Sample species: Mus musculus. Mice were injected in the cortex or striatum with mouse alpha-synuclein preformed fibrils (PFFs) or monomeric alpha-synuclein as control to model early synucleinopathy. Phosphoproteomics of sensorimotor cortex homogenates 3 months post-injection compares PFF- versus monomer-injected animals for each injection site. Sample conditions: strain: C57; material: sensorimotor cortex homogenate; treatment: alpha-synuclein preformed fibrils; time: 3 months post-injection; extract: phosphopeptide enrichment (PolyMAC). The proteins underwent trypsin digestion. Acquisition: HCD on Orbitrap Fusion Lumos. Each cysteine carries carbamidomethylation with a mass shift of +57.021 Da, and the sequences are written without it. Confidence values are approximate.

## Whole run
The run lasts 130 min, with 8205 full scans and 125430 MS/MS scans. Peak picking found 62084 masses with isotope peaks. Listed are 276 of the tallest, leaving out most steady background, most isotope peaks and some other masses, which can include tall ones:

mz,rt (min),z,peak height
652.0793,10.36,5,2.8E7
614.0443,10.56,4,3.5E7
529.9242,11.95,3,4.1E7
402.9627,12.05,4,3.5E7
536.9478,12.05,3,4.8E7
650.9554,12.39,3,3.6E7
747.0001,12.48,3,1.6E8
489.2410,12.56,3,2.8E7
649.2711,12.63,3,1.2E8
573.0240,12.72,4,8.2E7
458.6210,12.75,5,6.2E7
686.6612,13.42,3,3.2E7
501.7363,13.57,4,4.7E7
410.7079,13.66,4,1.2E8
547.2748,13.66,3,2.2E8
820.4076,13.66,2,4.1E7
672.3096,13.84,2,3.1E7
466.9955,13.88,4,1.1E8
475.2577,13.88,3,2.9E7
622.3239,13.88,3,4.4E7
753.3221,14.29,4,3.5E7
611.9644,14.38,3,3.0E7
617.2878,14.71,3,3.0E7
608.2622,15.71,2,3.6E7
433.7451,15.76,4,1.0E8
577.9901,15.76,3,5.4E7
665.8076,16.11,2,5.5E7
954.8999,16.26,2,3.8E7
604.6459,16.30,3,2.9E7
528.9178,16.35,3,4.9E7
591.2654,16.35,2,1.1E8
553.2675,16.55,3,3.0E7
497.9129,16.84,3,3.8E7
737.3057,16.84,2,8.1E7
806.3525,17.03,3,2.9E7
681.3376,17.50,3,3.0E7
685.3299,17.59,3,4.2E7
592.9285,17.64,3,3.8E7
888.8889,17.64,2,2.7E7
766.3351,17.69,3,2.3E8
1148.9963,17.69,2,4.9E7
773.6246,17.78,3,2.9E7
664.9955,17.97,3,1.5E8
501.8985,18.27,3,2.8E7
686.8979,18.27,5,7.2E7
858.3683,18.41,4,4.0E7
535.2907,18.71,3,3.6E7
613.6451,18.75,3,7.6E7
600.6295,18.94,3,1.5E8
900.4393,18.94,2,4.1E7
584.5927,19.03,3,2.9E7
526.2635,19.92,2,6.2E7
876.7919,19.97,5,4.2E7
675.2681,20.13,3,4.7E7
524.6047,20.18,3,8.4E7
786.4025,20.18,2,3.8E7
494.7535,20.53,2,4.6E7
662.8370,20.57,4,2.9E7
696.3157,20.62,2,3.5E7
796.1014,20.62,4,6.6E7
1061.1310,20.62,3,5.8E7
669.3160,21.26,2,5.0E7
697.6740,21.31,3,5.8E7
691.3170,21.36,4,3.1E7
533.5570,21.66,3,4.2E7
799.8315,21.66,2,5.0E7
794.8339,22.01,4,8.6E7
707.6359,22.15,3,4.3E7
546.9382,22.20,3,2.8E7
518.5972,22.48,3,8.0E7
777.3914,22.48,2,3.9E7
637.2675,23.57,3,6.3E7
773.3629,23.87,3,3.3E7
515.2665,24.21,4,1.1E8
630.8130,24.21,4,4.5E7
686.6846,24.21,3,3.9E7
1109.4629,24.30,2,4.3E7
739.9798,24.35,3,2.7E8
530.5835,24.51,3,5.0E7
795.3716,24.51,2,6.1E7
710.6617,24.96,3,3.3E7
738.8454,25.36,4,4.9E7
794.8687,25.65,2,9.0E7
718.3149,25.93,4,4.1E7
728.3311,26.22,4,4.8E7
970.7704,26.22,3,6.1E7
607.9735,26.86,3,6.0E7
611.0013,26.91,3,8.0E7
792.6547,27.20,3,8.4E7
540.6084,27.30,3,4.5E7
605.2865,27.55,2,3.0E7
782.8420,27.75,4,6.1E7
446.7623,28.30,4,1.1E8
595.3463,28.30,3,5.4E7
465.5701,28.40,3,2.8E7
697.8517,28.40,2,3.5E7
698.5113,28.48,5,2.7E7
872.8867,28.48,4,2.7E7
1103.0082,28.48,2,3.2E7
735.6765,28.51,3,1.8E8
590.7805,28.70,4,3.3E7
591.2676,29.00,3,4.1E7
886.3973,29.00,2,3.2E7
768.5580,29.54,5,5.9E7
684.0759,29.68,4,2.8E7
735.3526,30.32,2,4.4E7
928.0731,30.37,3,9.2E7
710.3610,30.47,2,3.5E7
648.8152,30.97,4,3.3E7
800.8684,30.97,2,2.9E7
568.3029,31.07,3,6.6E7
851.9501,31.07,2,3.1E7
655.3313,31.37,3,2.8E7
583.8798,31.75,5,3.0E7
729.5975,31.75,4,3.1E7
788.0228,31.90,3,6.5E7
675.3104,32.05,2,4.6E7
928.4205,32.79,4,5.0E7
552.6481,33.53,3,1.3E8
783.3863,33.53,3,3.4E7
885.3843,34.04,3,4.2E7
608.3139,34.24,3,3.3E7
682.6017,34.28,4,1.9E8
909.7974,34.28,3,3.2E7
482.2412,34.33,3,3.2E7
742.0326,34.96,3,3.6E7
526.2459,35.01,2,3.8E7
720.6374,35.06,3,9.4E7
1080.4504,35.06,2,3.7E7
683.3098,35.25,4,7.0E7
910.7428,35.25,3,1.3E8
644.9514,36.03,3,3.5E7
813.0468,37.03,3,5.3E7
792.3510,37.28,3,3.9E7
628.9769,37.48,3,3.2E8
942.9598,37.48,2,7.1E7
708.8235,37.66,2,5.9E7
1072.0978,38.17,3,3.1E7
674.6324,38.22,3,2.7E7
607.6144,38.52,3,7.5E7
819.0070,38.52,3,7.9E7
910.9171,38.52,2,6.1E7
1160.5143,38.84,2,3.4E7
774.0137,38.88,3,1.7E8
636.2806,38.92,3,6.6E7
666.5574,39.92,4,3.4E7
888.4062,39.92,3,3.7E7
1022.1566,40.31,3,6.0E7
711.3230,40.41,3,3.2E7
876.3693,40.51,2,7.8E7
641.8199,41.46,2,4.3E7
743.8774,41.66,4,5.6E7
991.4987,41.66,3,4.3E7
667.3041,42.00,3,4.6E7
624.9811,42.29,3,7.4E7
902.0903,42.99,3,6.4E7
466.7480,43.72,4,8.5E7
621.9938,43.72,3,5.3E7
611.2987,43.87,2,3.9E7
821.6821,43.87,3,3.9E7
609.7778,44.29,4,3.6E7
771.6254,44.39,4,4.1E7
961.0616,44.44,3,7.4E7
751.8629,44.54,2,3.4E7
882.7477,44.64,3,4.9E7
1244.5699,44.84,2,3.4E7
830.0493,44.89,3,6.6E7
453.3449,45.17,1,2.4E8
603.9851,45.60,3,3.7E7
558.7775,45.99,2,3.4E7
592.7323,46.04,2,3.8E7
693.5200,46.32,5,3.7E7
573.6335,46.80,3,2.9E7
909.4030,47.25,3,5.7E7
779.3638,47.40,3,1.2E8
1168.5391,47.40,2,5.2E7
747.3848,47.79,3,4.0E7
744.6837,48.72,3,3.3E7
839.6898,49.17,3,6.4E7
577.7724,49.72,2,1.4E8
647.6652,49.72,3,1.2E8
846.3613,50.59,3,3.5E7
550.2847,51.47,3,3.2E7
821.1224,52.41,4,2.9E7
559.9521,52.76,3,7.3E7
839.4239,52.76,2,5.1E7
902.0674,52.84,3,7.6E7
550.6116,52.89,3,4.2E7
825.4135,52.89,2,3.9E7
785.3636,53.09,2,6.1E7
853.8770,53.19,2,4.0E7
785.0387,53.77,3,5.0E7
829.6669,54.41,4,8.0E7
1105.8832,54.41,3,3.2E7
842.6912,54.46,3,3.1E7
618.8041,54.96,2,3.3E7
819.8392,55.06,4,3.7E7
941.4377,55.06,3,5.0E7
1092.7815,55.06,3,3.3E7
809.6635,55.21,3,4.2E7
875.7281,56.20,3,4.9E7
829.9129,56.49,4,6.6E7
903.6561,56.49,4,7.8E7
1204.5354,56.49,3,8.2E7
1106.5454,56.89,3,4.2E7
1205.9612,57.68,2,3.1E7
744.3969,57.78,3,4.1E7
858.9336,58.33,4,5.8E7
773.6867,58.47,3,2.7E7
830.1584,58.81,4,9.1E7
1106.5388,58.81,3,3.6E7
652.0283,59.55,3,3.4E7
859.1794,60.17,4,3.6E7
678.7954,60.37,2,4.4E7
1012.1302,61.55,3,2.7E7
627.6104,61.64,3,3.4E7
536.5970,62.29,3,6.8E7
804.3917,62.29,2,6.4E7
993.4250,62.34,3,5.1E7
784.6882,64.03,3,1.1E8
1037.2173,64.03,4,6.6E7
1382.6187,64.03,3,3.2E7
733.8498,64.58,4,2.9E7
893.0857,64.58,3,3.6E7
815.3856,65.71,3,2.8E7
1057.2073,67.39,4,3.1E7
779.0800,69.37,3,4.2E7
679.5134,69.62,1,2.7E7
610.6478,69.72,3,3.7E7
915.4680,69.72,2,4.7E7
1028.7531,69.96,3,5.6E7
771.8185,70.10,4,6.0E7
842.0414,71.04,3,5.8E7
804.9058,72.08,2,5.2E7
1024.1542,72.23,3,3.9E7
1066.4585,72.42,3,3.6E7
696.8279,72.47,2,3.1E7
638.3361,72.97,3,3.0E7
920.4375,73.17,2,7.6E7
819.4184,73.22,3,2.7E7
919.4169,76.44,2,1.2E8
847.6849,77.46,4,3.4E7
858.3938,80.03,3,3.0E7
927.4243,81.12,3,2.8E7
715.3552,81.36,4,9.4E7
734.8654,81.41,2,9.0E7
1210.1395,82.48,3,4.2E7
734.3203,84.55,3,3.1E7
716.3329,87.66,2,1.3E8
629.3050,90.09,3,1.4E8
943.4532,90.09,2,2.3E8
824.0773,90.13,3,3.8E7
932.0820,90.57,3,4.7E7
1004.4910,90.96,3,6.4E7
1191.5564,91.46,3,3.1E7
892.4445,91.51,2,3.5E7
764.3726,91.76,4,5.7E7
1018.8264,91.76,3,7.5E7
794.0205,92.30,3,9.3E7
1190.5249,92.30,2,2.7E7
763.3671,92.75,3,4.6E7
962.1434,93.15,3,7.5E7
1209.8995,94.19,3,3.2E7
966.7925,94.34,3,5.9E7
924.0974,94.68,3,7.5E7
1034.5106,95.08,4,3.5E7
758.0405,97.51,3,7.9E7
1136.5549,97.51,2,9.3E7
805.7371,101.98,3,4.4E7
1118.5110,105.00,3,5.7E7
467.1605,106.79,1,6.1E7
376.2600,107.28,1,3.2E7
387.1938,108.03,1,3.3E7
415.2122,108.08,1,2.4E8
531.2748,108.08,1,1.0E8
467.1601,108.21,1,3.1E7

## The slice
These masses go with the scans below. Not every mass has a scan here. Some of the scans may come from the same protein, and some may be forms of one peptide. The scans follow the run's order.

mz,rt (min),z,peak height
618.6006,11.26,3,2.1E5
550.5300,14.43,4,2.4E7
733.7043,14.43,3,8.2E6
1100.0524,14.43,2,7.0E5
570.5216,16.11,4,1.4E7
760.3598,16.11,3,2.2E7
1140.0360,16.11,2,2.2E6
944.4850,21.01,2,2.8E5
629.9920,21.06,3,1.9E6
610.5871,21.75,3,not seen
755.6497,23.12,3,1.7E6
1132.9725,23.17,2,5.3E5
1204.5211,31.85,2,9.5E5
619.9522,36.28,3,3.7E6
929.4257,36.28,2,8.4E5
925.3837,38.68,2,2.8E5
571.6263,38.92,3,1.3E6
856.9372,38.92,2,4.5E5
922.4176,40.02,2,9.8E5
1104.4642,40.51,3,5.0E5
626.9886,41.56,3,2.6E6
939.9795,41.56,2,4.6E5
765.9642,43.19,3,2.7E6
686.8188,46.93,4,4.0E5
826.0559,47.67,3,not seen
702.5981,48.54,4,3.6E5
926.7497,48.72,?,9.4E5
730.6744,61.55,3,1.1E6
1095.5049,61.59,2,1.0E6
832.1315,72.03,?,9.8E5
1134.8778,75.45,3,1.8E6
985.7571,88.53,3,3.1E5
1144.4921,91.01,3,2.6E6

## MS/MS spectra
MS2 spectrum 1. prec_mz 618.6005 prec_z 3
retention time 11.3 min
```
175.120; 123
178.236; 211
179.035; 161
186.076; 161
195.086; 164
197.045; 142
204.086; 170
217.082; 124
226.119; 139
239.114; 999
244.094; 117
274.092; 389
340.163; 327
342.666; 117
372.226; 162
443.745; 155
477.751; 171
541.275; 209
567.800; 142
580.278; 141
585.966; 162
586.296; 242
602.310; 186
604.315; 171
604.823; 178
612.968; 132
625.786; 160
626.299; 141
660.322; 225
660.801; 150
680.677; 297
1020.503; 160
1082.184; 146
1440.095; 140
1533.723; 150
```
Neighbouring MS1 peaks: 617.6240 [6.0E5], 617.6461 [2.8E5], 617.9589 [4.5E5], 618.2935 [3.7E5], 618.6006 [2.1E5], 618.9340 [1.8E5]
Peak assignments: {"239.114": "b2", "340.163": "b3", "372.226": "y3", "477.751": "y9-H3PO4++", "625.786": "y11++", "660.322": "y6"}
Interpretation: THTPS(ph)PTS(ph)PKSNSPQK - 55% / THTPS(ph)PTSPKSNS(ph)PQK - 20% / other - 25%
From: Adenylyl cyclase-associated protein 2 (Cap2, Q9CYT6), if the peptide is right

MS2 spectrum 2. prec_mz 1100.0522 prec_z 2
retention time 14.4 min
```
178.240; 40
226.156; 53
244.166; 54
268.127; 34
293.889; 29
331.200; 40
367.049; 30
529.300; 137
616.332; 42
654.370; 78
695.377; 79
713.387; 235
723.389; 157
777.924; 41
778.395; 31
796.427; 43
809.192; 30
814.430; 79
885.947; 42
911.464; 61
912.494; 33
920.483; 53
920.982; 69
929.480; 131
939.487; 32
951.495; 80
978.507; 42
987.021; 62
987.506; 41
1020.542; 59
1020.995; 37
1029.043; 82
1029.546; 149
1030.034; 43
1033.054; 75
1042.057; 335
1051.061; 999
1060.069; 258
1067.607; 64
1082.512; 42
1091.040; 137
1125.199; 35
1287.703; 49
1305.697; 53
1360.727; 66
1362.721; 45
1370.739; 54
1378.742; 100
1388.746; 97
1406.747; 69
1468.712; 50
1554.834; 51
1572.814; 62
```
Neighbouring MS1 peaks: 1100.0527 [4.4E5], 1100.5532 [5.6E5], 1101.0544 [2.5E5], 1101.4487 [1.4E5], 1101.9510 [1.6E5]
Peak assignments: {"226.156": "y2-H2O", "244.166": "y2", "331.200": "y3", "529.300": "y5", "616.332": "y6", "654.370": "b6", "695.377": "y7-H2O", "713.387": "y7", "723.389": "b7-H3PO4", "796.427": "y8-H2O", "814.430": "y8", "929.480": "b18-H3PO4++", "951.495": "y9", "1051.061": "precursor-H3PO4++", "1091.040": "precursor-H2O++", "1287.703": "b12-H3PO4", "1360.727": "y13-H2O", "1378.742": "y13", "1388.746": "b13-H3PO4", "1468.712": "b13-H2O", "1572.814": "b15-H3PO4"}
Interpretation: AQGQIRS(ph)PTKTHTPSPTSPK - 85% / other - 15%
From: Adenylyl cyclase-associated protein 2 (Cap2, Q9CYT6)

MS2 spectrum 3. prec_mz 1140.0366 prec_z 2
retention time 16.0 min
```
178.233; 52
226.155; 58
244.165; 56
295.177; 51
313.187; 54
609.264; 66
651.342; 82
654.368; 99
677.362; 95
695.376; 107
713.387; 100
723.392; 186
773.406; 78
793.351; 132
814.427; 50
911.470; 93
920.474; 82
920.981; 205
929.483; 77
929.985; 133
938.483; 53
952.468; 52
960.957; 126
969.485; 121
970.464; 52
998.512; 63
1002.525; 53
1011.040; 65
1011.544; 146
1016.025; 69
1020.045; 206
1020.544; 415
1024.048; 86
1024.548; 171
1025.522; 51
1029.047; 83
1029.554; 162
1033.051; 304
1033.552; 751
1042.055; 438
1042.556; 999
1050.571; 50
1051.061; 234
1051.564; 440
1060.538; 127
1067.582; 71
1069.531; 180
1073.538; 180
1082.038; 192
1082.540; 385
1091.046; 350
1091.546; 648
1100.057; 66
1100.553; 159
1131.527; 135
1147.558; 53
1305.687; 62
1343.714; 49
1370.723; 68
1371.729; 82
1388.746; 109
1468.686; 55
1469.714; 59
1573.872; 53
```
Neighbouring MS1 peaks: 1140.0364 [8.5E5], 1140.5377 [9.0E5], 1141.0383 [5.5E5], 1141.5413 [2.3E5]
Compared with scan 2, the neutral mass is about 79.97 Da heavier. Recurring here: that scan's b6 and y2. Moved by the same mass: scan 2's y5 to 609.264, y7 to 793.351.
Peak assignments: {"226.155": "y2-H2O", "244.165": "y2", "313.187": "y3-H3PO4", "609.264": "y5", "654.368": "b6", "695.376": "y7-H3PO4", "723.392": "b7-H2O", "793.351": "y7", "1050.571": "b10-NH3", "1067.582": "b10", "1091.046": "precursor-H3PO4++", "1091.546": "precursor-H3PO4++ isotope", "1131.527": "precursor-NH3++", "1305.687": "b12", "1388.746": "b13-H3PO4", "1468.686": "b13-H2O"}
Interpretation: AQGQIRSPTKTHT(ph)PSPTS(ph)PK - 55% / AQGQIRSPTKTHT(ph)PSPT(ph)SPK - 15% / AQGQIRS(ph)PTKTHTPSPTS(ph)PK - 10% / other - 20%
From: Adenylyl cyclase-associated protein 2 (Cap2, Q9CYT6), if the peptide is right

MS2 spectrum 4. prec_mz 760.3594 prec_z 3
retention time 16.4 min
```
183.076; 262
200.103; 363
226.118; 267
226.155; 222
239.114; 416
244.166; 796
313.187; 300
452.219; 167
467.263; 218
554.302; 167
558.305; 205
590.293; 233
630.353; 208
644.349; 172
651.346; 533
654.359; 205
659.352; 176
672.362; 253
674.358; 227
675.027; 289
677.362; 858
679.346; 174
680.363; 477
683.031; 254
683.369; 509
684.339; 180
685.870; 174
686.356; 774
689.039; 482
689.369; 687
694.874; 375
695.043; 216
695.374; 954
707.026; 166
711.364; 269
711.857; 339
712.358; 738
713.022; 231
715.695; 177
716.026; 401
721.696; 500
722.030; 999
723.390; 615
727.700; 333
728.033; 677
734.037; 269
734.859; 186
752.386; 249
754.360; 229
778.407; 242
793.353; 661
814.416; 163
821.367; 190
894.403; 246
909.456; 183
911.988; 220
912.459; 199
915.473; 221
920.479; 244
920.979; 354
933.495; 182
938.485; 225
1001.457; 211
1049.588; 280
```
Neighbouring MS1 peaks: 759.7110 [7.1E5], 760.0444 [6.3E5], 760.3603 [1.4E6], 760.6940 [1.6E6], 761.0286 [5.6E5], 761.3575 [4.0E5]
Against scan 2, the neutral mass is about 79.97 Da heavier. Shared peaks include that scan's b6 and y2. Moved by the same mass: scan 2's y7 to 793.353, y8 to 894.403.
Peak assignments: {"183.076": "b2-NH3", "200.103": "b2", "226.155": "y2-H2O", "239.114": "b3-H2O", "244.166": "y2", "313.187": "y3-H3PO4", "644.349": "b12-H3PO4++", "654.359": "b6", "684.339": "b12-H2O++", "694.874": "b13-H3PO4++", "695.374": "y7-H3PO4", "723.390": "b7-H3PO4", "727.700": "precursor-H3PO4+++", "728.033": "precursor-H3PO4+++ isotope", "734.859": "b13-H2O++", "754.360": "precursor-H2O+++", "793.353": "y7", "821.367": "b7", "894.403": "y8", "1001.457": "b9-H2O", "1049.588": "b10-H3PO4"}
Interpretation: AQGQIRS(ph)PTKTHTPSPTS(ph)PK - 85% / other - 15%
From: Adenylyl cyclase-associated protein 2 (Cap2, Q9CYT6)

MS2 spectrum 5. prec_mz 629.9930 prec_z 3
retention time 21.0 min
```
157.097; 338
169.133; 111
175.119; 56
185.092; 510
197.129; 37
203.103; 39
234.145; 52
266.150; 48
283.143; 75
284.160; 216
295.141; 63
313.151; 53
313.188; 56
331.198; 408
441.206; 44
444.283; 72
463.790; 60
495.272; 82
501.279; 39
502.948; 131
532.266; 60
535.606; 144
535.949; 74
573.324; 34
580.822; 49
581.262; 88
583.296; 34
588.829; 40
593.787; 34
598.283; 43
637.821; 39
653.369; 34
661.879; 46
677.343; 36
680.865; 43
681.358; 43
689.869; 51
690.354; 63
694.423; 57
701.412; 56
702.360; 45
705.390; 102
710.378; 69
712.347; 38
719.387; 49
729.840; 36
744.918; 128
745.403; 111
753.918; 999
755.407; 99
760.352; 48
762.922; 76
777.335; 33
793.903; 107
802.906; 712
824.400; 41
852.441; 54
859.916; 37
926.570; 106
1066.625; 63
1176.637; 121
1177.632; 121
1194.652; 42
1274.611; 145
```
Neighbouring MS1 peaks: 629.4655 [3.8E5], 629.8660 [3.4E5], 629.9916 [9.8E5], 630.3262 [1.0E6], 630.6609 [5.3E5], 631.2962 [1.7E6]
Peak assignments: {"157.097": "a2", "169.133": "internal-PV-CO", "185.092": "b2", "197.129": "internal-PV", "234.145": "y2", "266.150": "b3-H2O", "284.160": "b3", "295.141": "internal-PSQ-H2O", "313.151": "internal-PSQ", "313.188": "y3-H2O", "331.198": "y3", "441.206": "internal-PSQQ", "444.283": "y4", "463.790": "y8++", "535.606": "y14+++", "573.324": "y5", "661.879": "y12-H3PO4++", "705.390": "y13-H3PO4++", "753.918": "y14-H3PO4++", "793.903": "y14-H2O++", "802.906": "y14++", "852.441": "y15++", "926.570": "y8", "1066.625": "y10-H3PO4"}
Interpretation: SPVPSQQAS(ph)PKKELPSK - 99%
From: Protein piccolo (Pclo, Q9QYX7)

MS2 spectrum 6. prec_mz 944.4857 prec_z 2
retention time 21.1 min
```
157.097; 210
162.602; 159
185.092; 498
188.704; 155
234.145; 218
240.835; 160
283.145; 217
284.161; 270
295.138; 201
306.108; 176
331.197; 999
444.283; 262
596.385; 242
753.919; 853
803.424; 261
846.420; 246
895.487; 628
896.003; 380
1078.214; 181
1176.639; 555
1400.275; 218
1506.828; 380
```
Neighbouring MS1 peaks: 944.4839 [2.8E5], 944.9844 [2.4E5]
The same neutral mass as scan 5, at another charge and at about the same time. The peaks in common include that scan's b2, b3, y2, y3 and y4.
Peak assignments: {"157.097": "a2", "185.092": "b2", "234.145": "y2", "284.161": "b3", "331.197": "y3", "444.283": "y4", "753.919": "y14-H3PO4++", "895.487": "precursor-H3PO4++", "1506.828": "y14-H3PO4"}
Interpretation: SPVPSQQAS(ph)PKKELPSK - 80% / SPVPS(ph)QQASPKKELPSK - 10%
From: Protein piccolo (Pclo, Q9QYX7)

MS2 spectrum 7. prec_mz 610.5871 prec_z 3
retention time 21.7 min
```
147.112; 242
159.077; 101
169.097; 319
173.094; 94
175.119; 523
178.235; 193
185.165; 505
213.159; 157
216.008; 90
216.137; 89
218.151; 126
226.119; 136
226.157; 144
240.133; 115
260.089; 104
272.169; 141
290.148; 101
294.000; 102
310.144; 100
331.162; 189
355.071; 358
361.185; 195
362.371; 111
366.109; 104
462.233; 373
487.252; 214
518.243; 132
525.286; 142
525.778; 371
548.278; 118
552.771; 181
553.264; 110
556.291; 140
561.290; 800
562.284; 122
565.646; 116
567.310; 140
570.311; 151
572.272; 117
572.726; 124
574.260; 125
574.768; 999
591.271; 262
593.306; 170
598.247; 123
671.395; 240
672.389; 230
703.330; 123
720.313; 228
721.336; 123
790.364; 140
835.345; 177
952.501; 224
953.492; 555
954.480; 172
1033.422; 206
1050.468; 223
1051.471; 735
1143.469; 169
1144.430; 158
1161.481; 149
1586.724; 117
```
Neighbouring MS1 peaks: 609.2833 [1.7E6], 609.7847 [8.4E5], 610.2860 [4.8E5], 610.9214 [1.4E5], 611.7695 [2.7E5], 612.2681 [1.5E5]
Peak assignments: {"175.119": "y1", "185.165": "a2", "213.159": "b2", "260.089": "internal-DSG", "290.148": "y2", "361.185": "y3", "462.233": "y4", "591.271": "y5", "720.313": "y6", "835.345": "y7", "1033.422": "y9-H3PO4", "1161.481": "y10-H3PO4"}
Interpretation: IVDSGVQT(ph)DDEETADR - 90% / IVDS(ph)GVQTDDEETADR - 10%
From: Protein piccolo (Pclo, Q9QYX7)

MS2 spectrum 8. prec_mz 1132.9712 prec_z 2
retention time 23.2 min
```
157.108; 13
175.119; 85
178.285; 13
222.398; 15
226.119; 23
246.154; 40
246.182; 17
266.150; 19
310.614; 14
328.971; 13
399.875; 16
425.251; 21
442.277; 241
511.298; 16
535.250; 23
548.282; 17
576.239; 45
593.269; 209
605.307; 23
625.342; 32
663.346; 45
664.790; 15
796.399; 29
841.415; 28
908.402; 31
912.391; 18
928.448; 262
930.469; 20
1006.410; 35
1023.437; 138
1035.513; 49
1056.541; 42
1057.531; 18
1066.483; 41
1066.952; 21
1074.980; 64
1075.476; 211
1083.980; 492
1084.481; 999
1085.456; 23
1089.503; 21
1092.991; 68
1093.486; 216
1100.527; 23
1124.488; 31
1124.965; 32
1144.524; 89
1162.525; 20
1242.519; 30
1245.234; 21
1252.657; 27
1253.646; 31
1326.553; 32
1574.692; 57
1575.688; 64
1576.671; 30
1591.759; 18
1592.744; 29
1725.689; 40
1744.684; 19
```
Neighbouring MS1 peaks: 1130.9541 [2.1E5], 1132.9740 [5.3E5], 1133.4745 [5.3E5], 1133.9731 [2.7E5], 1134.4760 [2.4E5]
Peak assignments: {"157.108": "y1-H2O", "175.119": "y1", "246.154": "y2", "425.251": "y4-NH3", "442.277": "y4", "511.298": "y5-H3PO4", "576.239": "b5-NH3", "593.269": "b5", "625.342": "y6-H3PO4", "841.415": "y8-H3PO4", "908.402": "b8", "1006.410": "b9-NH3", "1023.437": "b9", "1083.980": "precursor-H3PO4++", "1084.481": "precursor-H3PO4++ isotope", "1144.524": "y11-H3PO4", "1242.519": "y11", "1326.553": "b12", "1574.692": "y15-H3PO4", "1575.688": "y15-H3PO4 isotope", "1725.689": "b16-H3PO4"}
Interpretation: RASYDSVEDSSESENS(ph)PVAR - 90%
From: Protein piccolo (Pclo, Q9QYX7)

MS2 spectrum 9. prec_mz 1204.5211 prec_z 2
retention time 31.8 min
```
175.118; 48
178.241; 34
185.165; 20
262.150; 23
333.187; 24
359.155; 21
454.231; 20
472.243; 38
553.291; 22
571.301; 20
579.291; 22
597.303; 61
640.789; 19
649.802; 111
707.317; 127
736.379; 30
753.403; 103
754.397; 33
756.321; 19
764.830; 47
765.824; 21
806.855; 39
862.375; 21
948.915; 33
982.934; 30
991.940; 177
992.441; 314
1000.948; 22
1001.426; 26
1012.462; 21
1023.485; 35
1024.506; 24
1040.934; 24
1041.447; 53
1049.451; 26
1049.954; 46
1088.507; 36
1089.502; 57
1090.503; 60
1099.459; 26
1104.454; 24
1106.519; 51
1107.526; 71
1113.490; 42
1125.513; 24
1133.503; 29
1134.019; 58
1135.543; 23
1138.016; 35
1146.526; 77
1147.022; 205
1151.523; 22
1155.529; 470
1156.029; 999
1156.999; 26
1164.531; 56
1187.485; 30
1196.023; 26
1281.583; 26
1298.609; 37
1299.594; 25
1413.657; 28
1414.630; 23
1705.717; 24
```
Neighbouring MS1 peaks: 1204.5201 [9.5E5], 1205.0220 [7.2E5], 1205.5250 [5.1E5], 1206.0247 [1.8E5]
Peak assignments: {"175.118": "y1", "185.165": "a2", "262.150": "y2", "333.187": "y3", "359.155": "internal-VDSG", "454.231": "b5-H2O", "472.243": "b5", "553.291": "b6-H2O", "571.301": "b6", "579.291": "y5-H2O", "597.303": "y5", "640.789": "y11-H2O++", "649.802": "y11++", "707.317": "y12++", "736.379": "y6-NH3", "753.403": "y6", "756.321": "y13-NH3++", "764.830": "y13++", "862.375": "b8-H2O", "991.940": "y18-H3PO4++", "992.441": "y18-H3PO4++ isotope", "1012.462": "b10-H3PO4", "1023.485": "y9-NH3", "1040.934": "y18++", "1049.451": "y19-H3PO4++", "1049.954": "y19-H3PO4++ isotope", "1151.523": "y10-H2O", "1155.529": "precursor-H3PO4++", "1156.029": "precursor-H3PO4++ isotope", "1196.023": "precursor-NH3++", "1281.583": "y11-NH3", "1298.609": "y11"}
Interpretation: IVDSGVQT(ph)DDEETADRTYASR - 90% / IVDS(ph)GVQTDDEETADRTYASR - 5%
From: Protein piccolo (Pclo, Q9QYX7)

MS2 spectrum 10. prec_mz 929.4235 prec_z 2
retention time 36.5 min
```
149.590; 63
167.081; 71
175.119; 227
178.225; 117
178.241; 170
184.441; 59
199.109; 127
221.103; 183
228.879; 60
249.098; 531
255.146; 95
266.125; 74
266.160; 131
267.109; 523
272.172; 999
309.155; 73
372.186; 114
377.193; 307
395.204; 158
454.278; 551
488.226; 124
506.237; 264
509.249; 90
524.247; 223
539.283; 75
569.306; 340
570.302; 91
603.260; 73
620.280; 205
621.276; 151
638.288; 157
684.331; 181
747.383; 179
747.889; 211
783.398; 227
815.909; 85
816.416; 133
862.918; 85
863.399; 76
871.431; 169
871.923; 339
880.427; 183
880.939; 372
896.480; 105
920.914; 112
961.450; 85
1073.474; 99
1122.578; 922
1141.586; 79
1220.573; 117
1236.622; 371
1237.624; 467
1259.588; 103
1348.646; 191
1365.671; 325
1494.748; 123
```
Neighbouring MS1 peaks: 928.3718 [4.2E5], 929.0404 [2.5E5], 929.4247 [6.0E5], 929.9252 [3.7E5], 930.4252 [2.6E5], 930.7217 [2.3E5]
Peak assignments: {"175.119": "y1", "249.098": "b2-H2O", "255.146": "y2-NH3", "266.160": "internal-HK", "267.109": "b2", "272.172": "y2", "372.186": "internal-KEN", "377.193": "b3-H2O", "395.204": "b3", "454.278": "y4-H3PO4", "506.237": "b4-H2O", "509.249": "internal-HKEN", "524.247": "b4", "569.306": "y5-H3PO4", "620.280": "b5-H2O", "638.288": "b5", "684.331": "y6-H3PO4", "747.383": "y13-H3PO4++", "747.889": "y13-H3PO4++ isotope", "783.398": "y7-H3PO4", "815.909": "y14-H3PO4++", "816.416": "y14-H3PO4++ isotope", "880.427": "precursor-H3PO4++", "896.480": "y8-H3PO4", "920.914": "precursor-NH3++", "1122.578": "y10-H3PO4", "1236.622": "y11-H3PO4", "1237.624": "y11-H3PO4 isotope", "1365.671": "y12-H3PO4"}
Interpretation: EHKENPELVDDLS(ph)PR - 99%
From: Protein piccolo (Pclo, Q9QYX7)

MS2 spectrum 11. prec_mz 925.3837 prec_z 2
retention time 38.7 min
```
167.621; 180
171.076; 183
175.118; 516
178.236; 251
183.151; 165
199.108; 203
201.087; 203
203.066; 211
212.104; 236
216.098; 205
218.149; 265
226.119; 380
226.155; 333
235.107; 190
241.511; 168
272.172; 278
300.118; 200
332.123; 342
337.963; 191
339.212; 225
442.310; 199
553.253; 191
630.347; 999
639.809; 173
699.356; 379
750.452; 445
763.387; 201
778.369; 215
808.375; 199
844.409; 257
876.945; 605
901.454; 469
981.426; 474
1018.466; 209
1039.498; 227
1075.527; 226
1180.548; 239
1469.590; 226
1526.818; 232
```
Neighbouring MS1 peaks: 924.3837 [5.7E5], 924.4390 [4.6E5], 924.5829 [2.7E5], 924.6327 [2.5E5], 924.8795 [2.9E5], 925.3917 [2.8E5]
Peak assignments: {"203.066": "b2", "218.149": "y2", "300.118": "internal-PSD", "332.123": "b3-H2O", "630.347": "y6", "901.454": "y9", "1075.527": "y11"}
Interpretation: DSFS(ph)QESSPSSPSDLAK selected as M+1 - 60% / DSFSQESS(ph)PSSPSDLAK selected as M+1 - 10% / DSFSQESSPSS(ph)PSDLAK selected as M+1 - 5% / DSFSQES(ph)SPSSPSDLAK selected as M+1 - 5% / other - 20%
From: Protein piccolo (Pclo, Q9QYX7)

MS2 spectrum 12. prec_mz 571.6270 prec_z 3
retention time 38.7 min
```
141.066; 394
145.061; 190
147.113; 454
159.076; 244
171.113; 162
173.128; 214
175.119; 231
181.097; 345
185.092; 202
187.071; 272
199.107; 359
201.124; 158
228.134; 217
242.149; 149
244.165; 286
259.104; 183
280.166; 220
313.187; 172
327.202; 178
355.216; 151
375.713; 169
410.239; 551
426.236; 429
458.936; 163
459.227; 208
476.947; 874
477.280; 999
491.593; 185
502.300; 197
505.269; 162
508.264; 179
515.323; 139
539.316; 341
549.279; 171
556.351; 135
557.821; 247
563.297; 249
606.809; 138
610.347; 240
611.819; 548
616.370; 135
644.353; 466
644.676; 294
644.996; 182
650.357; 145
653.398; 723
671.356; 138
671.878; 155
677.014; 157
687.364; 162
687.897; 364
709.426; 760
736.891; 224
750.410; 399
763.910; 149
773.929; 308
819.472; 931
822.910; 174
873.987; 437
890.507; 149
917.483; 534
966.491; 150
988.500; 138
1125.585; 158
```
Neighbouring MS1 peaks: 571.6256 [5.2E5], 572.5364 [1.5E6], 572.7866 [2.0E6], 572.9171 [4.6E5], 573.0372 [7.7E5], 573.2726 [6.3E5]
Peak assignments: {"147.113": "y1", "159.076": "a2", "187.071": "b2", "244.165": "y2", "313.187": "y3-H2O", "327.202": "y6++", "410.239": "y8-H3PO4++", "426.236": "internal-PTVQ", "459.227": "y8++", "502.300": "y10-H3PO4++", "539.316": "y5-NH3", "556.351": "y5", "606.809": "y11-NH3++", "653.398": "y6", "819.472": "y8-H3PO4", "890.507": "y9-H3PO4"}
Interpretation: ADPTVQLAPS(ph)PPKSPK - 99%
From: Protein piccolo (Pclo, Q9QYX7)

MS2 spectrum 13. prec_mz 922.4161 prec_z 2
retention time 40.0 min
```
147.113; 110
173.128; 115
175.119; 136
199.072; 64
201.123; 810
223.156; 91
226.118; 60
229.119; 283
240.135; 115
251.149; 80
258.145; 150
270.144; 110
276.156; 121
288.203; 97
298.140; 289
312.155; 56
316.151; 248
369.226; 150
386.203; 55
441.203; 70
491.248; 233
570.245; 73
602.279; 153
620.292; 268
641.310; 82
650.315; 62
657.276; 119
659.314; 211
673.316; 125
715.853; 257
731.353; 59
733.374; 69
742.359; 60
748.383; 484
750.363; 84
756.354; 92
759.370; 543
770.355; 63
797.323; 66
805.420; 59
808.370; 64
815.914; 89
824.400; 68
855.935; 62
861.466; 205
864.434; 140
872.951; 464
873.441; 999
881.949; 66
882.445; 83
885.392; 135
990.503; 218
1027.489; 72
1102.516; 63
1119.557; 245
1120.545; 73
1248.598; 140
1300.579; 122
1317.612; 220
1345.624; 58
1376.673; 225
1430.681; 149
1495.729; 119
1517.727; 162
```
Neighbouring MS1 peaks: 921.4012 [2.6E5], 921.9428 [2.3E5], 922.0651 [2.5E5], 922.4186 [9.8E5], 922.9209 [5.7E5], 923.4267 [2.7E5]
Peak assignments: {"147.113": "y1", "201.123": "a2", "229.119": "b2", "258.145": "y2-H2O", "276.156": "y2", "298.140": "b3-H2O", "316.151": "b3", "386.203": "y3-H2O", "491.248": "y4", "602.279": "y5-H2O", "620.292": "y5", "659.314": "y11-H3PO4++", "715.853": "y12-H3PO4++", "731.353": "y6-NH3", "748.383": "y6", "756.354": "b7-H3PO4", "759.370": "y13-H3PO4++", "808.370": "y13++", "815.914": "y14-H3PO4++", "861.466": "y7", "873.441": "precursor-H3PO4++", "885.392": "b8-H3PO4", "990.503": "y8", "1102.516": "y9-NH3", "1119.557": "y9", "1248.598": "y10", "1317.612": "y11-H3PO4", "1430.681": "y12-H3PO4", "1517.727": "y13-H3PO4"}
Interpretation: DISIS(ph)EEEIKESQEK - 99%
From: Protein piccolo (Pclo, Q9QYX7)

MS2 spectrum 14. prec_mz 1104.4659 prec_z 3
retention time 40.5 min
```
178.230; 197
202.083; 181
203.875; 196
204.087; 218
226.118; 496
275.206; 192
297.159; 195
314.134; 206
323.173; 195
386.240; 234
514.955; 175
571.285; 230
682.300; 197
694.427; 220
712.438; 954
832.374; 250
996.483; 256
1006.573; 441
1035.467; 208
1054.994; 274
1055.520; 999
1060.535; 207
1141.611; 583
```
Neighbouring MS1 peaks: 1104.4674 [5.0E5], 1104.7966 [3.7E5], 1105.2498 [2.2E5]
Peak assignments: {"202.083": "b3", "275.206": "y2", "297.159": "b4-H2O", "314.134": "internal-TDP", "694.427": "y6-H2O", "712.438": "y6", "1141.611": "y11-H3PO4"}
Interpretation: GGSLGCQTETDPDTQS(ph)PPYMGATS(ph)PPKDKK selected as M+1 - 30% / GGSLGCQTET(ph)DPDTQSPPYMGATS(ph)PPKDKK selected as M+1 - 10% / GGSLGCQT(ph)ETDPDTQSPPYMGATS(ph)PPKDKK selected as M+1 - 5% / other - 55%
From: Protein piccolo (Pclo, Q9QYX7), if the peptide is right

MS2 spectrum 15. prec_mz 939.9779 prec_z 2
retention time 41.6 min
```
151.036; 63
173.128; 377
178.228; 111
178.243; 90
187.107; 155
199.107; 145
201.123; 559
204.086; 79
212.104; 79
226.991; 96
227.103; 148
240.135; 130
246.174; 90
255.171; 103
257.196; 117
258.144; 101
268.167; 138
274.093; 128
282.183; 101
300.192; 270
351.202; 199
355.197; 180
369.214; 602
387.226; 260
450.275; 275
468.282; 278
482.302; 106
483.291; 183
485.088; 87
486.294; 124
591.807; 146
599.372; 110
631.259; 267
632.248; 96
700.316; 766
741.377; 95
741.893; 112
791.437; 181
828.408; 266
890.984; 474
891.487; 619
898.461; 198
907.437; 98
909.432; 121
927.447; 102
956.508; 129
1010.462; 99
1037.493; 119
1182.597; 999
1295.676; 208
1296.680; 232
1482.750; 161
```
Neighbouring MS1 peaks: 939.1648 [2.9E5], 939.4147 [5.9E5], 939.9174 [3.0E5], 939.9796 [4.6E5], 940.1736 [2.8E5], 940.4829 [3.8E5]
Peak assignments: {"173.128": "a2", "187.107": "internal-VS", "199.107": "internal-PE-CO", "201.123": "b2", "227.103": "internal-PE", "257.196": "internal-KK", "258.144": "y2-H2O", "282.183": "b3-H2O", "300.192": "b3", "355.197": "internal-PEK", "369.214": "b4-H2O", "387.226": "b4", "468.282": "b5-H2O", "483.291": "internal-PEKK", "486.294": "b5", "591.807": "y10-H3PO4++", "599.372": "b6", "700.316": "y6-H3PO4", "828.408": "y7-H3PO4", "890.984": "precursor-H3PO4++", "891.487": "precursor-H3PO4++ isotope", "956.508": "y8-H3PO4", "1182.597": "y10-H3PO4", "1295.676": "y11-H3PO4", "1296.680": "y11-H3PO4 isotope"}
Interpretation: SLVSVLPEKKPS(ph)EEEK - 99%
From: Protein piccolo (Pclo, Q9QYX7)

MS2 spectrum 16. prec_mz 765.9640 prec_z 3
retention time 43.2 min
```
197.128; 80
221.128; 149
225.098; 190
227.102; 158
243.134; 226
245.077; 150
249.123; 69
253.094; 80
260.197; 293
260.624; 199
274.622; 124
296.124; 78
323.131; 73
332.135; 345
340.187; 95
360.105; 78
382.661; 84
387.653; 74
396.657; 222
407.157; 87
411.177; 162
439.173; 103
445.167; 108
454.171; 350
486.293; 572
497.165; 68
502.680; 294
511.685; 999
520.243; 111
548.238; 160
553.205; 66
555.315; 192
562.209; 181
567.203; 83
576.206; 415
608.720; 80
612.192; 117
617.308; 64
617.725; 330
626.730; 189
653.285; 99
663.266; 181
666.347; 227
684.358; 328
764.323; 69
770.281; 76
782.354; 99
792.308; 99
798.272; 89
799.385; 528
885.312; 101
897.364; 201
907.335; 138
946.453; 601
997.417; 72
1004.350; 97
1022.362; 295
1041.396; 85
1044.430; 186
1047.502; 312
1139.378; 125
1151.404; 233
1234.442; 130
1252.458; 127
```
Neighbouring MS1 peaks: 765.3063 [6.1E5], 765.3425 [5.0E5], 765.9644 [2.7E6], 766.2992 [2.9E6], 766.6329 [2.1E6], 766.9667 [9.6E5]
Peak assignments: {"221.128": "internal-TF-CO", "225.098": "b2", "227.102": "internal-PE", "243.134": "internal-EL", "245.077": "internal-DE", "249.123": "internal-TF", "253.094": "internal-HD", "260.197": "y2", "274.622": "b4++", "323.131": "b5-H2O++", "332.135": "b5++", "340.187": "internal-PEL", "360.105": "internal-DED", "387.653": "b6-H2O++", "396.657": "b6++", "411.177": "b3", "439.173": "internal-WHD", "445.167": "b7-H2O++", "454.171": "b7++", "486.293": "y4", "497.165": "internal-HDED", "502.680": "b8-H2O++", "511.685": "b8++", "520.243": "a4", "548.238": "b4", "555.315": "y5-H3PO4", "567.203": "b9-H2O++", "576.206": "b9++", "617.725": "b10-H2O++", "626.730": "b10++", "663.266": "b5", "684.358": "y6-H3PO4", "764.323": "y6-H2O", "792.308": "b6", "799.385": "y7-H3PO4", "897.364": "y7", "907.335": "b7", "946.453": "y8-H3PO4", "1004.350": "b8-H2O", "1022.362": "b8", "1044.430": "y8", "1047.502": "y9-H3PO4", "1151.404": "b9", "1234.442": "b10-H2O", "1252.458": "b10"}
Interpretation: HSWHDEDDETFDES(ph)PELK - 99%
From: Protein piccolo (Pclo, Q9QYX7)

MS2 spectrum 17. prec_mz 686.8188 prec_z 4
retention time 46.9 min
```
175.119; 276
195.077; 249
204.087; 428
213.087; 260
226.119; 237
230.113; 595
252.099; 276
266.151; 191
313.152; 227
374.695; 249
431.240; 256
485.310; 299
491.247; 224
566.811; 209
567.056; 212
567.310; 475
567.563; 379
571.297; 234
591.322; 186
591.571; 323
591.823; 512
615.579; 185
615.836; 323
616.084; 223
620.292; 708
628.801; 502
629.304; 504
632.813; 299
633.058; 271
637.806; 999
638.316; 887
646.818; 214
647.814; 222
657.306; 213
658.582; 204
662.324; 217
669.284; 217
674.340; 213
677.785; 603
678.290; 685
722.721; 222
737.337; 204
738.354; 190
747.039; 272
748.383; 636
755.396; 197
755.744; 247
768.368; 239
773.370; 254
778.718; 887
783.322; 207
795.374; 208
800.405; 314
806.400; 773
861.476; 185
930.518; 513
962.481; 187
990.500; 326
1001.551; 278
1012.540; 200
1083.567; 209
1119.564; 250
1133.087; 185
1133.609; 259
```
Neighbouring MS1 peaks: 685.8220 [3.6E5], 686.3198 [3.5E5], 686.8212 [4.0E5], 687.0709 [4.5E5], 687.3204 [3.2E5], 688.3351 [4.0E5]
Relative to scan 13, this peptide measures about 900.43 Da heavier. Recurring here: scan 13's y4, y5, y6, y7, y8 and y9.
Peak assignments: {"213.087": "b2-NH3", "230.113": "b2", "313.152": "b3-H3PO4", "374.695": "y6++", "431.240": "y7++", "491.247": "y4", "620.292": "y5", "662.324": "precursor-H3PO4++++", "674.340": "y17+++", "748.383": "y6", "768.368": "y13++", "778.718": "y20+++", "861.476": "y7", "990.500": "y8", "1119.564": "y9"}
Interpretation: TQT(ph)PSETRDISISEEEIKESQEK - 75% / TQTPS(ph)ETRDISISEEEIKESQEK - 10% / other - 15%
From: Protein piccolo (Pclo, Q9QYX7), if the peptide is right

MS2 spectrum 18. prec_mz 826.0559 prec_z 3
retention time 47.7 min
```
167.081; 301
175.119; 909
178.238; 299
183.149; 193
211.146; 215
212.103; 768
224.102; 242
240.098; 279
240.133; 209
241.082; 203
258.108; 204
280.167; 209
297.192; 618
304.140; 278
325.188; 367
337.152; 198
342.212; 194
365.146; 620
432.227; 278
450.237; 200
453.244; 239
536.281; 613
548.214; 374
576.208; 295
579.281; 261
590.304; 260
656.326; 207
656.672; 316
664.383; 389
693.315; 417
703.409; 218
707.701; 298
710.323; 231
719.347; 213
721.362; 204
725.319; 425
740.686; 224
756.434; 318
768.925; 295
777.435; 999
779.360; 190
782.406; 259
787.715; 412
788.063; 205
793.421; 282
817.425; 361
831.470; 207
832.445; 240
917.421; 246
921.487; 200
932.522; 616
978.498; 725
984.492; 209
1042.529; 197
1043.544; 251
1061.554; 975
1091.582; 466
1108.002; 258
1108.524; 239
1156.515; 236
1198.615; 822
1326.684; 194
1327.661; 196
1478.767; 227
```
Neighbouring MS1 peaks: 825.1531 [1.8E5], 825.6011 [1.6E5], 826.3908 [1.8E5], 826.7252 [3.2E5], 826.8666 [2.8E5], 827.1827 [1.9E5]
Peak assignments: {"175.119": "y1", "240.098": "b2-H2O", "241.082": "b2-NH3", "258.108": "b2", "337.152": "b3-H2O", "536.281": "y4", "664.383": "y5", "793.421": "y6", "832.445": "y15++", "921.487": "y7", "978.498": "y8", "1091.582": "y9"}
Interpretation: EQPGS(ph)PHSVSGEILGQEKPTYR - 65% / EQPGSPHSVS(ph)GEILGQEKPTYR - 20% / EQPGSPHS(ph)VSGEILGQEKPTYR - 5%
From: Protein piccolo (Pclo, Q9QYX7)

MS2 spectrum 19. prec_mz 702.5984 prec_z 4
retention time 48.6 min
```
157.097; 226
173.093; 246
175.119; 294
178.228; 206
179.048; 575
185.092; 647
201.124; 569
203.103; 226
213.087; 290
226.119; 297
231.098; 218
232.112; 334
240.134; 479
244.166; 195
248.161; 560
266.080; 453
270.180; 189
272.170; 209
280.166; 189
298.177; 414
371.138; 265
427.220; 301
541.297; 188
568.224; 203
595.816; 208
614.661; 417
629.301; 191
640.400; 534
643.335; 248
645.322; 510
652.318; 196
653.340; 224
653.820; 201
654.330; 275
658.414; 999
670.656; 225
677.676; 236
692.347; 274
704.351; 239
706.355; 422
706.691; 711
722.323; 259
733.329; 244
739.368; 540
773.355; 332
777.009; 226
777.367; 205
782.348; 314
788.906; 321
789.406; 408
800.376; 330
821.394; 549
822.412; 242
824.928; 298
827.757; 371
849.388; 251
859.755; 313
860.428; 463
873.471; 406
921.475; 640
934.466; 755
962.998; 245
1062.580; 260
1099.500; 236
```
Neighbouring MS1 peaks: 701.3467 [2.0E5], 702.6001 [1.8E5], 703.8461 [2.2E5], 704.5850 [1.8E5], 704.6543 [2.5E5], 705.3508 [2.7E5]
Peak assignments: {"203.103": "a2", "213.087": "b2-H2O", "231.098": "b2", "248.161": "y2", "280.166": "internal-PSI-H2O", "298.177": "internal-PSI", "427.220": "internal-PSIE", "595.816": "y10++", "614.661": "y17+++", "653.340": "y11++", "692.347": "y6", "739.368": "y13++", "788.906": "y14++", "789.406": "y14++ isotope", "800.376": "b15-H2O++", "821.394": "y7", "859.755": "y23+++", "921.475": "y17++", "934.466": "y8", "962.998": "y18-H3PO4++", "1062.580": "y9"}
Interpretation: ETPSIEKT(ph)PPAVATDQKLEESEVTK - 90% / ETPS(ph)IEKTPPAVATDQKLEESEVTK - 5%
From: Protein piccolo (Pclo, Q9QYX7)

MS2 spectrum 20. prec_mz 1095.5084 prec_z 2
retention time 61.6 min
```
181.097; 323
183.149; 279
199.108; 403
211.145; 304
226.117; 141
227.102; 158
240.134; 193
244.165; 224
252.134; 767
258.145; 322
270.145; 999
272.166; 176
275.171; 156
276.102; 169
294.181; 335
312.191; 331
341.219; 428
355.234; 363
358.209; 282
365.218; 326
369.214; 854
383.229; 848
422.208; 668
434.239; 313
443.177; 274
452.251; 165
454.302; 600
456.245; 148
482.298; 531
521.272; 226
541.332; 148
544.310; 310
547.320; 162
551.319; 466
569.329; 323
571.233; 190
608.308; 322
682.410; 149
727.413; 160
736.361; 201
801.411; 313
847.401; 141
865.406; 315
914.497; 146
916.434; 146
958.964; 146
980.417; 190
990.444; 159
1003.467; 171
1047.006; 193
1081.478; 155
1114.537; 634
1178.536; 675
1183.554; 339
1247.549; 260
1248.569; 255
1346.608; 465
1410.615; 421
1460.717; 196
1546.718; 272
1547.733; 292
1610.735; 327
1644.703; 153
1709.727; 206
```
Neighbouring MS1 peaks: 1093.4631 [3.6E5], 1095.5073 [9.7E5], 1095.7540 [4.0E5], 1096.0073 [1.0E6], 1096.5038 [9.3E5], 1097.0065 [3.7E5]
Peak assignments: {"181.097": "internal-PT-H2O", "183.149": "a2", "199.108": "internal-PT", "211.145": "b2", "252.134": "internal-PTA-H2O", "258.145": "y2-NH3", "270.145": "internal-PTA", "275.171": "y2", "276.102": "internal-M(ox)Q", "294.181": "b3-H2O", "312.191": "b3", "355.234": "a4", "358.209": "y3-CH4SO", "365.218": "b4-H2O", "369.214": "internal-PTAV", "383.229": "b4", "422.208": "y3", "443.177": "internal-PTDE", "454.302": "a5", "456.245": "internal-PTAVS", "482.298": "b5", "521.272": "y4", "541.332": "a6", "544.310": "y5-CH4SO", "551.319": "b6-H2O", "569.329": "b6", "571.233": "internal-PTDEQ", "608.308": "y5", "682.410": "b7", "736.361": "y6", "801.411": "y7-CH4SO", "847.401": "y7-H2O", "865.406": "y7", "914.497": "b9-H3PO4", "916.434": "y8-CH4SO", "980.417": "y8", "990.444": "y17++", "1081.478": "y9", "1114.537": "y10-CH4SO", "1178.536": "y10", "1247.549": "y11-H3PO4", "1410.615": "y12-H3PO4", "1610.735": "y14-H3PO4", "1644.703": "y14-CH4SO"}
Interpretation: LPTAVSLYS(ph)PTDEQSVM(ox)QK - 99%
From: Protein piccolo (Pclo, Q9QYX7)

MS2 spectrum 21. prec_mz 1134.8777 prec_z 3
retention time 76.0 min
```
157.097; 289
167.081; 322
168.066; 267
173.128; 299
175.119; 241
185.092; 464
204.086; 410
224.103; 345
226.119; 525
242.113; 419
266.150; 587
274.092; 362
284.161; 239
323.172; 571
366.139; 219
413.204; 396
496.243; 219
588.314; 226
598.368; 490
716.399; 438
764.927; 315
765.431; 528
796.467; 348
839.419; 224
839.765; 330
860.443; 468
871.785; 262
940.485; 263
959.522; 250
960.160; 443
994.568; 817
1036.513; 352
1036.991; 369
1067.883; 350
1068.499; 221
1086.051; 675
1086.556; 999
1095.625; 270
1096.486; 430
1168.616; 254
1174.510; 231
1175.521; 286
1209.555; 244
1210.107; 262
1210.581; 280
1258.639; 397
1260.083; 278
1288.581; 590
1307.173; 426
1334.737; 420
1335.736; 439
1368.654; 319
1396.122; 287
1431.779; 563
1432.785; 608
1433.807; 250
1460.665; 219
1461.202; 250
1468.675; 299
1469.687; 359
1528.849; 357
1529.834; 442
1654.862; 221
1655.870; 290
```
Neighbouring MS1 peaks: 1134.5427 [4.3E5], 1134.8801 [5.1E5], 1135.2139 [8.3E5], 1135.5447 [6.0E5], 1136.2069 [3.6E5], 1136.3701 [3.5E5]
Peak assignments: {"173.128": "a2", "175.119": "y1", "1096.486": "y9", "1209.555": "y10", "1260.083": "y22++", "1288.581": "y23++", "1468.675": "y13", "1469.687": "y13 isotope"}
Interpretation: SLPSVETLGCTSVICSDKTGTLTTNQMSVCR - 60% / other - 40%
From: Sarcoplasmic/endoplasmic reticulum calcium ATPase 2 (Atp2a2, O55143) (or a close relative), if the peptide is right

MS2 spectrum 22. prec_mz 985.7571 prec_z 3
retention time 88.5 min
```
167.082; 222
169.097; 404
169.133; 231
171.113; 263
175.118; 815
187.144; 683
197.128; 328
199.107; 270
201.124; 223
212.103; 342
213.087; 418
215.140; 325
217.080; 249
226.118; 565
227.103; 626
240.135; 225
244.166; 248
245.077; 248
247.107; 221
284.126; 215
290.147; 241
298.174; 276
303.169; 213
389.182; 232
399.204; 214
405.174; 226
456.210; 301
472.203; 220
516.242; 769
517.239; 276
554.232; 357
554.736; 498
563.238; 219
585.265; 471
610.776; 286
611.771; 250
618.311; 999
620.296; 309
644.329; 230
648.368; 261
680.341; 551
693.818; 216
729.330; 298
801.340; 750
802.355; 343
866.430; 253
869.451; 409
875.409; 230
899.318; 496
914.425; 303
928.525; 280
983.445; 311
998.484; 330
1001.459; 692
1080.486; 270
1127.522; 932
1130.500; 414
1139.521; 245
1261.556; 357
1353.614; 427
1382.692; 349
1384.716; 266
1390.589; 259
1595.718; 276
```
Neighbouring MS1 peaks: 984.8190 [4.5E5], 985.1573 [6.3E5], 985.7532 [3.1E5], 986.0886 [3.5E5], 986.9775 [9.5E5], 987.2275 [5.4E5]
Peak assignments: {"175.118": "y1", "290.147": "y2", "516.242": "y4", "585.265": "y5-H3PO4", "801.340": "y13++", "869.451": "b7", "899.318": "y7", "914.425": "y8-H3PO4", "998.484": "b8", "1001.459": "y9-H3PO4", "1127.522": "b9", "1130.500": "y10-H3PO4", "1261.556": "y11-H3PO4", "1353.614": "b11", "1390.589": "b23++", "1595.718": "b13"}
Interpretation: KTTLYFDEEPELEMESLTDS(ph)PEDR selected as M+1 - 99%
From: Protein piccolo (Pclo, Q9QYX7)

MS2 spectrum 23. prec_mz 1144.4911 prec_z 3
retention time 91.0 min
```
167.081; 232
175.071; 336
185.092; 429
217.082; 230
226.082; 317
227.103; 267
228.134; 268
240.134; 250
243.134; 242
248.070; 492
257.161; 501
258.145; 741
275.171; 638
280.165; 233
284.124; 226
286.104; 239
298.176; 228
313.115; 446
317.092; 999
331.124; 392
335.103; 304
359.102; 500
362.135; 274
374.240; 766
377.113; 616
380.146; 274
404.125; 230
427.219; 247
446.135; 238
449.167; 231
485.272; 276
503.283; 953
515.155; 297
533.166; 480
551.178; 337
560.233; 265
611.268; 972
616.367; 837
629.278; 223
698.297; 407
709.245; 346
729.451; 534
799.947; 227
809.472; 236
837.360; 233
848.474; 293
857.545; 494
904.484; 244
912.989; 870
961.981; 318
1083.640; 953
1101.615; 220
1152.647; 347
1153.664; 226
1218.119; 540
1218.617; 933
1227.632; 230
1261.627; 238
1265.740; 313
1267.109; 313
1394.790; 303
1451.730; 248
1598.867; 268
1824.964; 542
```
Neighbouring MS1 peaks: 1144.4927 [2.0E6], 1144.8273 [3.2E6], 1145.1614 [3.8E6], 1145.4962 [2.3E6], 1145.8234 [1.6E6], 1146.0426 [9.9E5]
Peak assignments: {"167.081": "internal-SP-H2O", "175.071": "b2", "185.092": "internal-SP", "217.082": "internal-SE", "227.103": "internal-PE", "228.134": "internal-VQ", "243.134": "internal-IE", "248.070": "internal-SC", "257.161": "y2-H2O", "258.145": "y2-NH3", "275.171": "y2", "280.165": "internal-PSI-H2O", "284.124": "internal-PEG", "298.176": "internal-PSI", "317.092": "b3-H2O", "335.103": "b3", "359.102": "internal-CSE-H2O", "362.135": "internal-SEY-H2O", "374.240": "y3", "377.113": "internal-CSE", "380.146": "internal-SEY", "404.125": "b4-H2O", "427.219": "internal-PSIE", "485.272": "y4-H2O", "503.283": "y4", "533.166": "b5-H2O", "551.178": "b5", "560.233": "internal-PEGFE", "616.367": "y5", "709.245": "internal-PSIES(ph)D", "729.451": "y6", "799.947": "y14-H3PO4++", "857.545": "y7", "912.989": "y16-H3PO4++", "961.981": "y16++", "1083.640": "y9", "1265.740": "y11-H3PO4", "1267.109": "y22-H3PO4++", "1394.790": "y12-H3PO4", "1598.867": "y14-H3PO4", "1824.964": "y16-H3PO4"}
Interpretation: SSCSEYSPSIES(ph)DPEGFEIS(ph)PEKIIEVQK - 85% / SSCSEYSPS(ph)IESDPEGFEIS(ph)PEKIIEVQK - 10%
From: Protein piccolo (Pclo, Q9QYX7)

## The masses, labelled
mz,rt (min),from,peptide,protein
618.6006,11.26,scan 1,THTPS(ph)PTS(ph)PKSNSPQK (uncertain),"Cap2, if the peptide is right"
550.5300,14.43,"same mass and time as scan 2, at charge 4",AQGQIRS(ph)PTKTHTPSPTSPK,Cap2
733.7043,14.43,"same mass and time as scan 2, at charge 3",AQGQIRS(ph)PTKTHTPSPTSPK,Cap2
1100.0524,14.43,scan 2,AQGQIRS(ph)PTKTHTPSPTSPK,Cap2
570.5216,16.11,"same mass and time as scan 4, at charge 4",AQGQIRS(ph)PTKTHTPSPTS(ph)PK,Cap2
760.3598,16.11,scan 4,AQGQIRS(ph)PTKTHTPSPTS(ph)PK,Cap2
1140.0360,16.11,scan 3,AQGQIRSPTKTHT(ph)PSPTS(ph)PK (uncertain),"Cap2, if the peptide is right"
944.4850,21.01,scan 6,SPVPSQQAS(ph)PKKELPSK (site uncertain),Pclo
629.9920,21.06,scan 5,SPVPSQQAS(ph)PKKELPSK,Pclo
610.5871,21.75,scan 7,IVDSGVQT(ph)DDEETADR (site uncertain),Pclo
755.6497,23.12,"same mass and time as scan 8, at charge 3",RASYDSVEDSSESENS(ph)PVAR,Pclo
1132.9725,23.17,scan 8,RASYDSVEDSSESENS(ph)PVAR,Pclo
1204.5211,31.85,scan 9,IVDSGVQT(ph)DDEETADRTYASR (site uncertain),Pclo
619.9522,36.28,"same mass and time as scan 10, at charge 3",EHKENPELVDDLS(ph)PR,Pclo
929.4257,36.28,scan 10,EHKENPELVDDLS(ph)PR,Pclo
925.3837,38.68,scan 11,DSFS(ph)QESSPSSPSDLAK selected as M+1 (site uncertain),Pclo
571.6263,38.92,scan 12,ADPTVQLAPS(ph)PPKSPK,Pclo
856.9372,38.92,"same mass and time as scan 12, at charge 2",ADPTVQLAPS(ph)PPKSPK,Pclo
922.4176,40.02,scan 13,DISIS(ph)EEEIKESQEK,Pclo
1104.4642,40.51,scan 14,GGSLGCQTETDPDTQS(ph)PPYMGATS(ph)PPKDKK selected as M+1 (only a guess),"Pclo, if the peptide is right"
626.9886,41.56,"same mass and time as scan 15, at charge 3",SLVSVLPEKKPS(ph)EEEK,Pclo
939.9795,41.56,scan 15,SLVSVLPEKKPS(ph)EEEK,Pclo
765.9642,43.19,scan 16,HSWHDEDDETFDES(ph)PELK,Pclo
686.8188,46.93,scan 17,TQT(ph)PSETRDISISEEEIKESQEK (uncertain),"Pclo, if the peptide is right"
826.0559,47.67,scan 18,EQPGS(ph)PHSVSGEILGQEKPTYR (site uncertain),Pclo
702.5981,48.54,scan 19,ETPSIEKT(ph)PPAVATDQKLEESEVTK (site uncertain),Pclo
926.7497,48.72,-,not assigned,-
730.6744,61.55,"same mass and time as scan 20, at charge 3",LPTAVSLYS(ph)PTDEQSVM(ox)QK,Pclo
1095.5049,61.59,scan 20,LPTAVSLYS(ph)PTDEQSVM(ox)QK,Pclo
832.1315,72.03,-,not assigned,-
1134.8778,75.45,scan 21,SLPSVETLGCTSVICSDKTGTLTTNQMSVCR (uncertain),"Atp2a2 (or a close relative), if the peptide is right"
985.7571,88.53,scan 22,KTTLYFDEEPELEMESLTDS(ph)PEDR selected as M+1,Pclo
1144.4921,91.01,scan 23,SSCSEYSPSIES(ph)DPEGFEIS(ph)PEKIIEVQK (site uncertain),Pclo

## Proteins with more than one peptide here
- Scans 5, 6, 7, 8, 9, 10, 11, 12, 13, 15, 16, 18, 19, 20, 22 and 23: 15 peptides of Protein piccolo (Pclo, Q9QYX7). These scans cover residues 617-633, 1113-1153, 1331-1347, 1396-1410, 1427-1461, 1562-1579, 1623-1646, 1789-1817, 1821-1839, 2284-2305, 3369-3389 and 3536-3551 of its 5068 residues. Scans 14 and 17 may belong here too.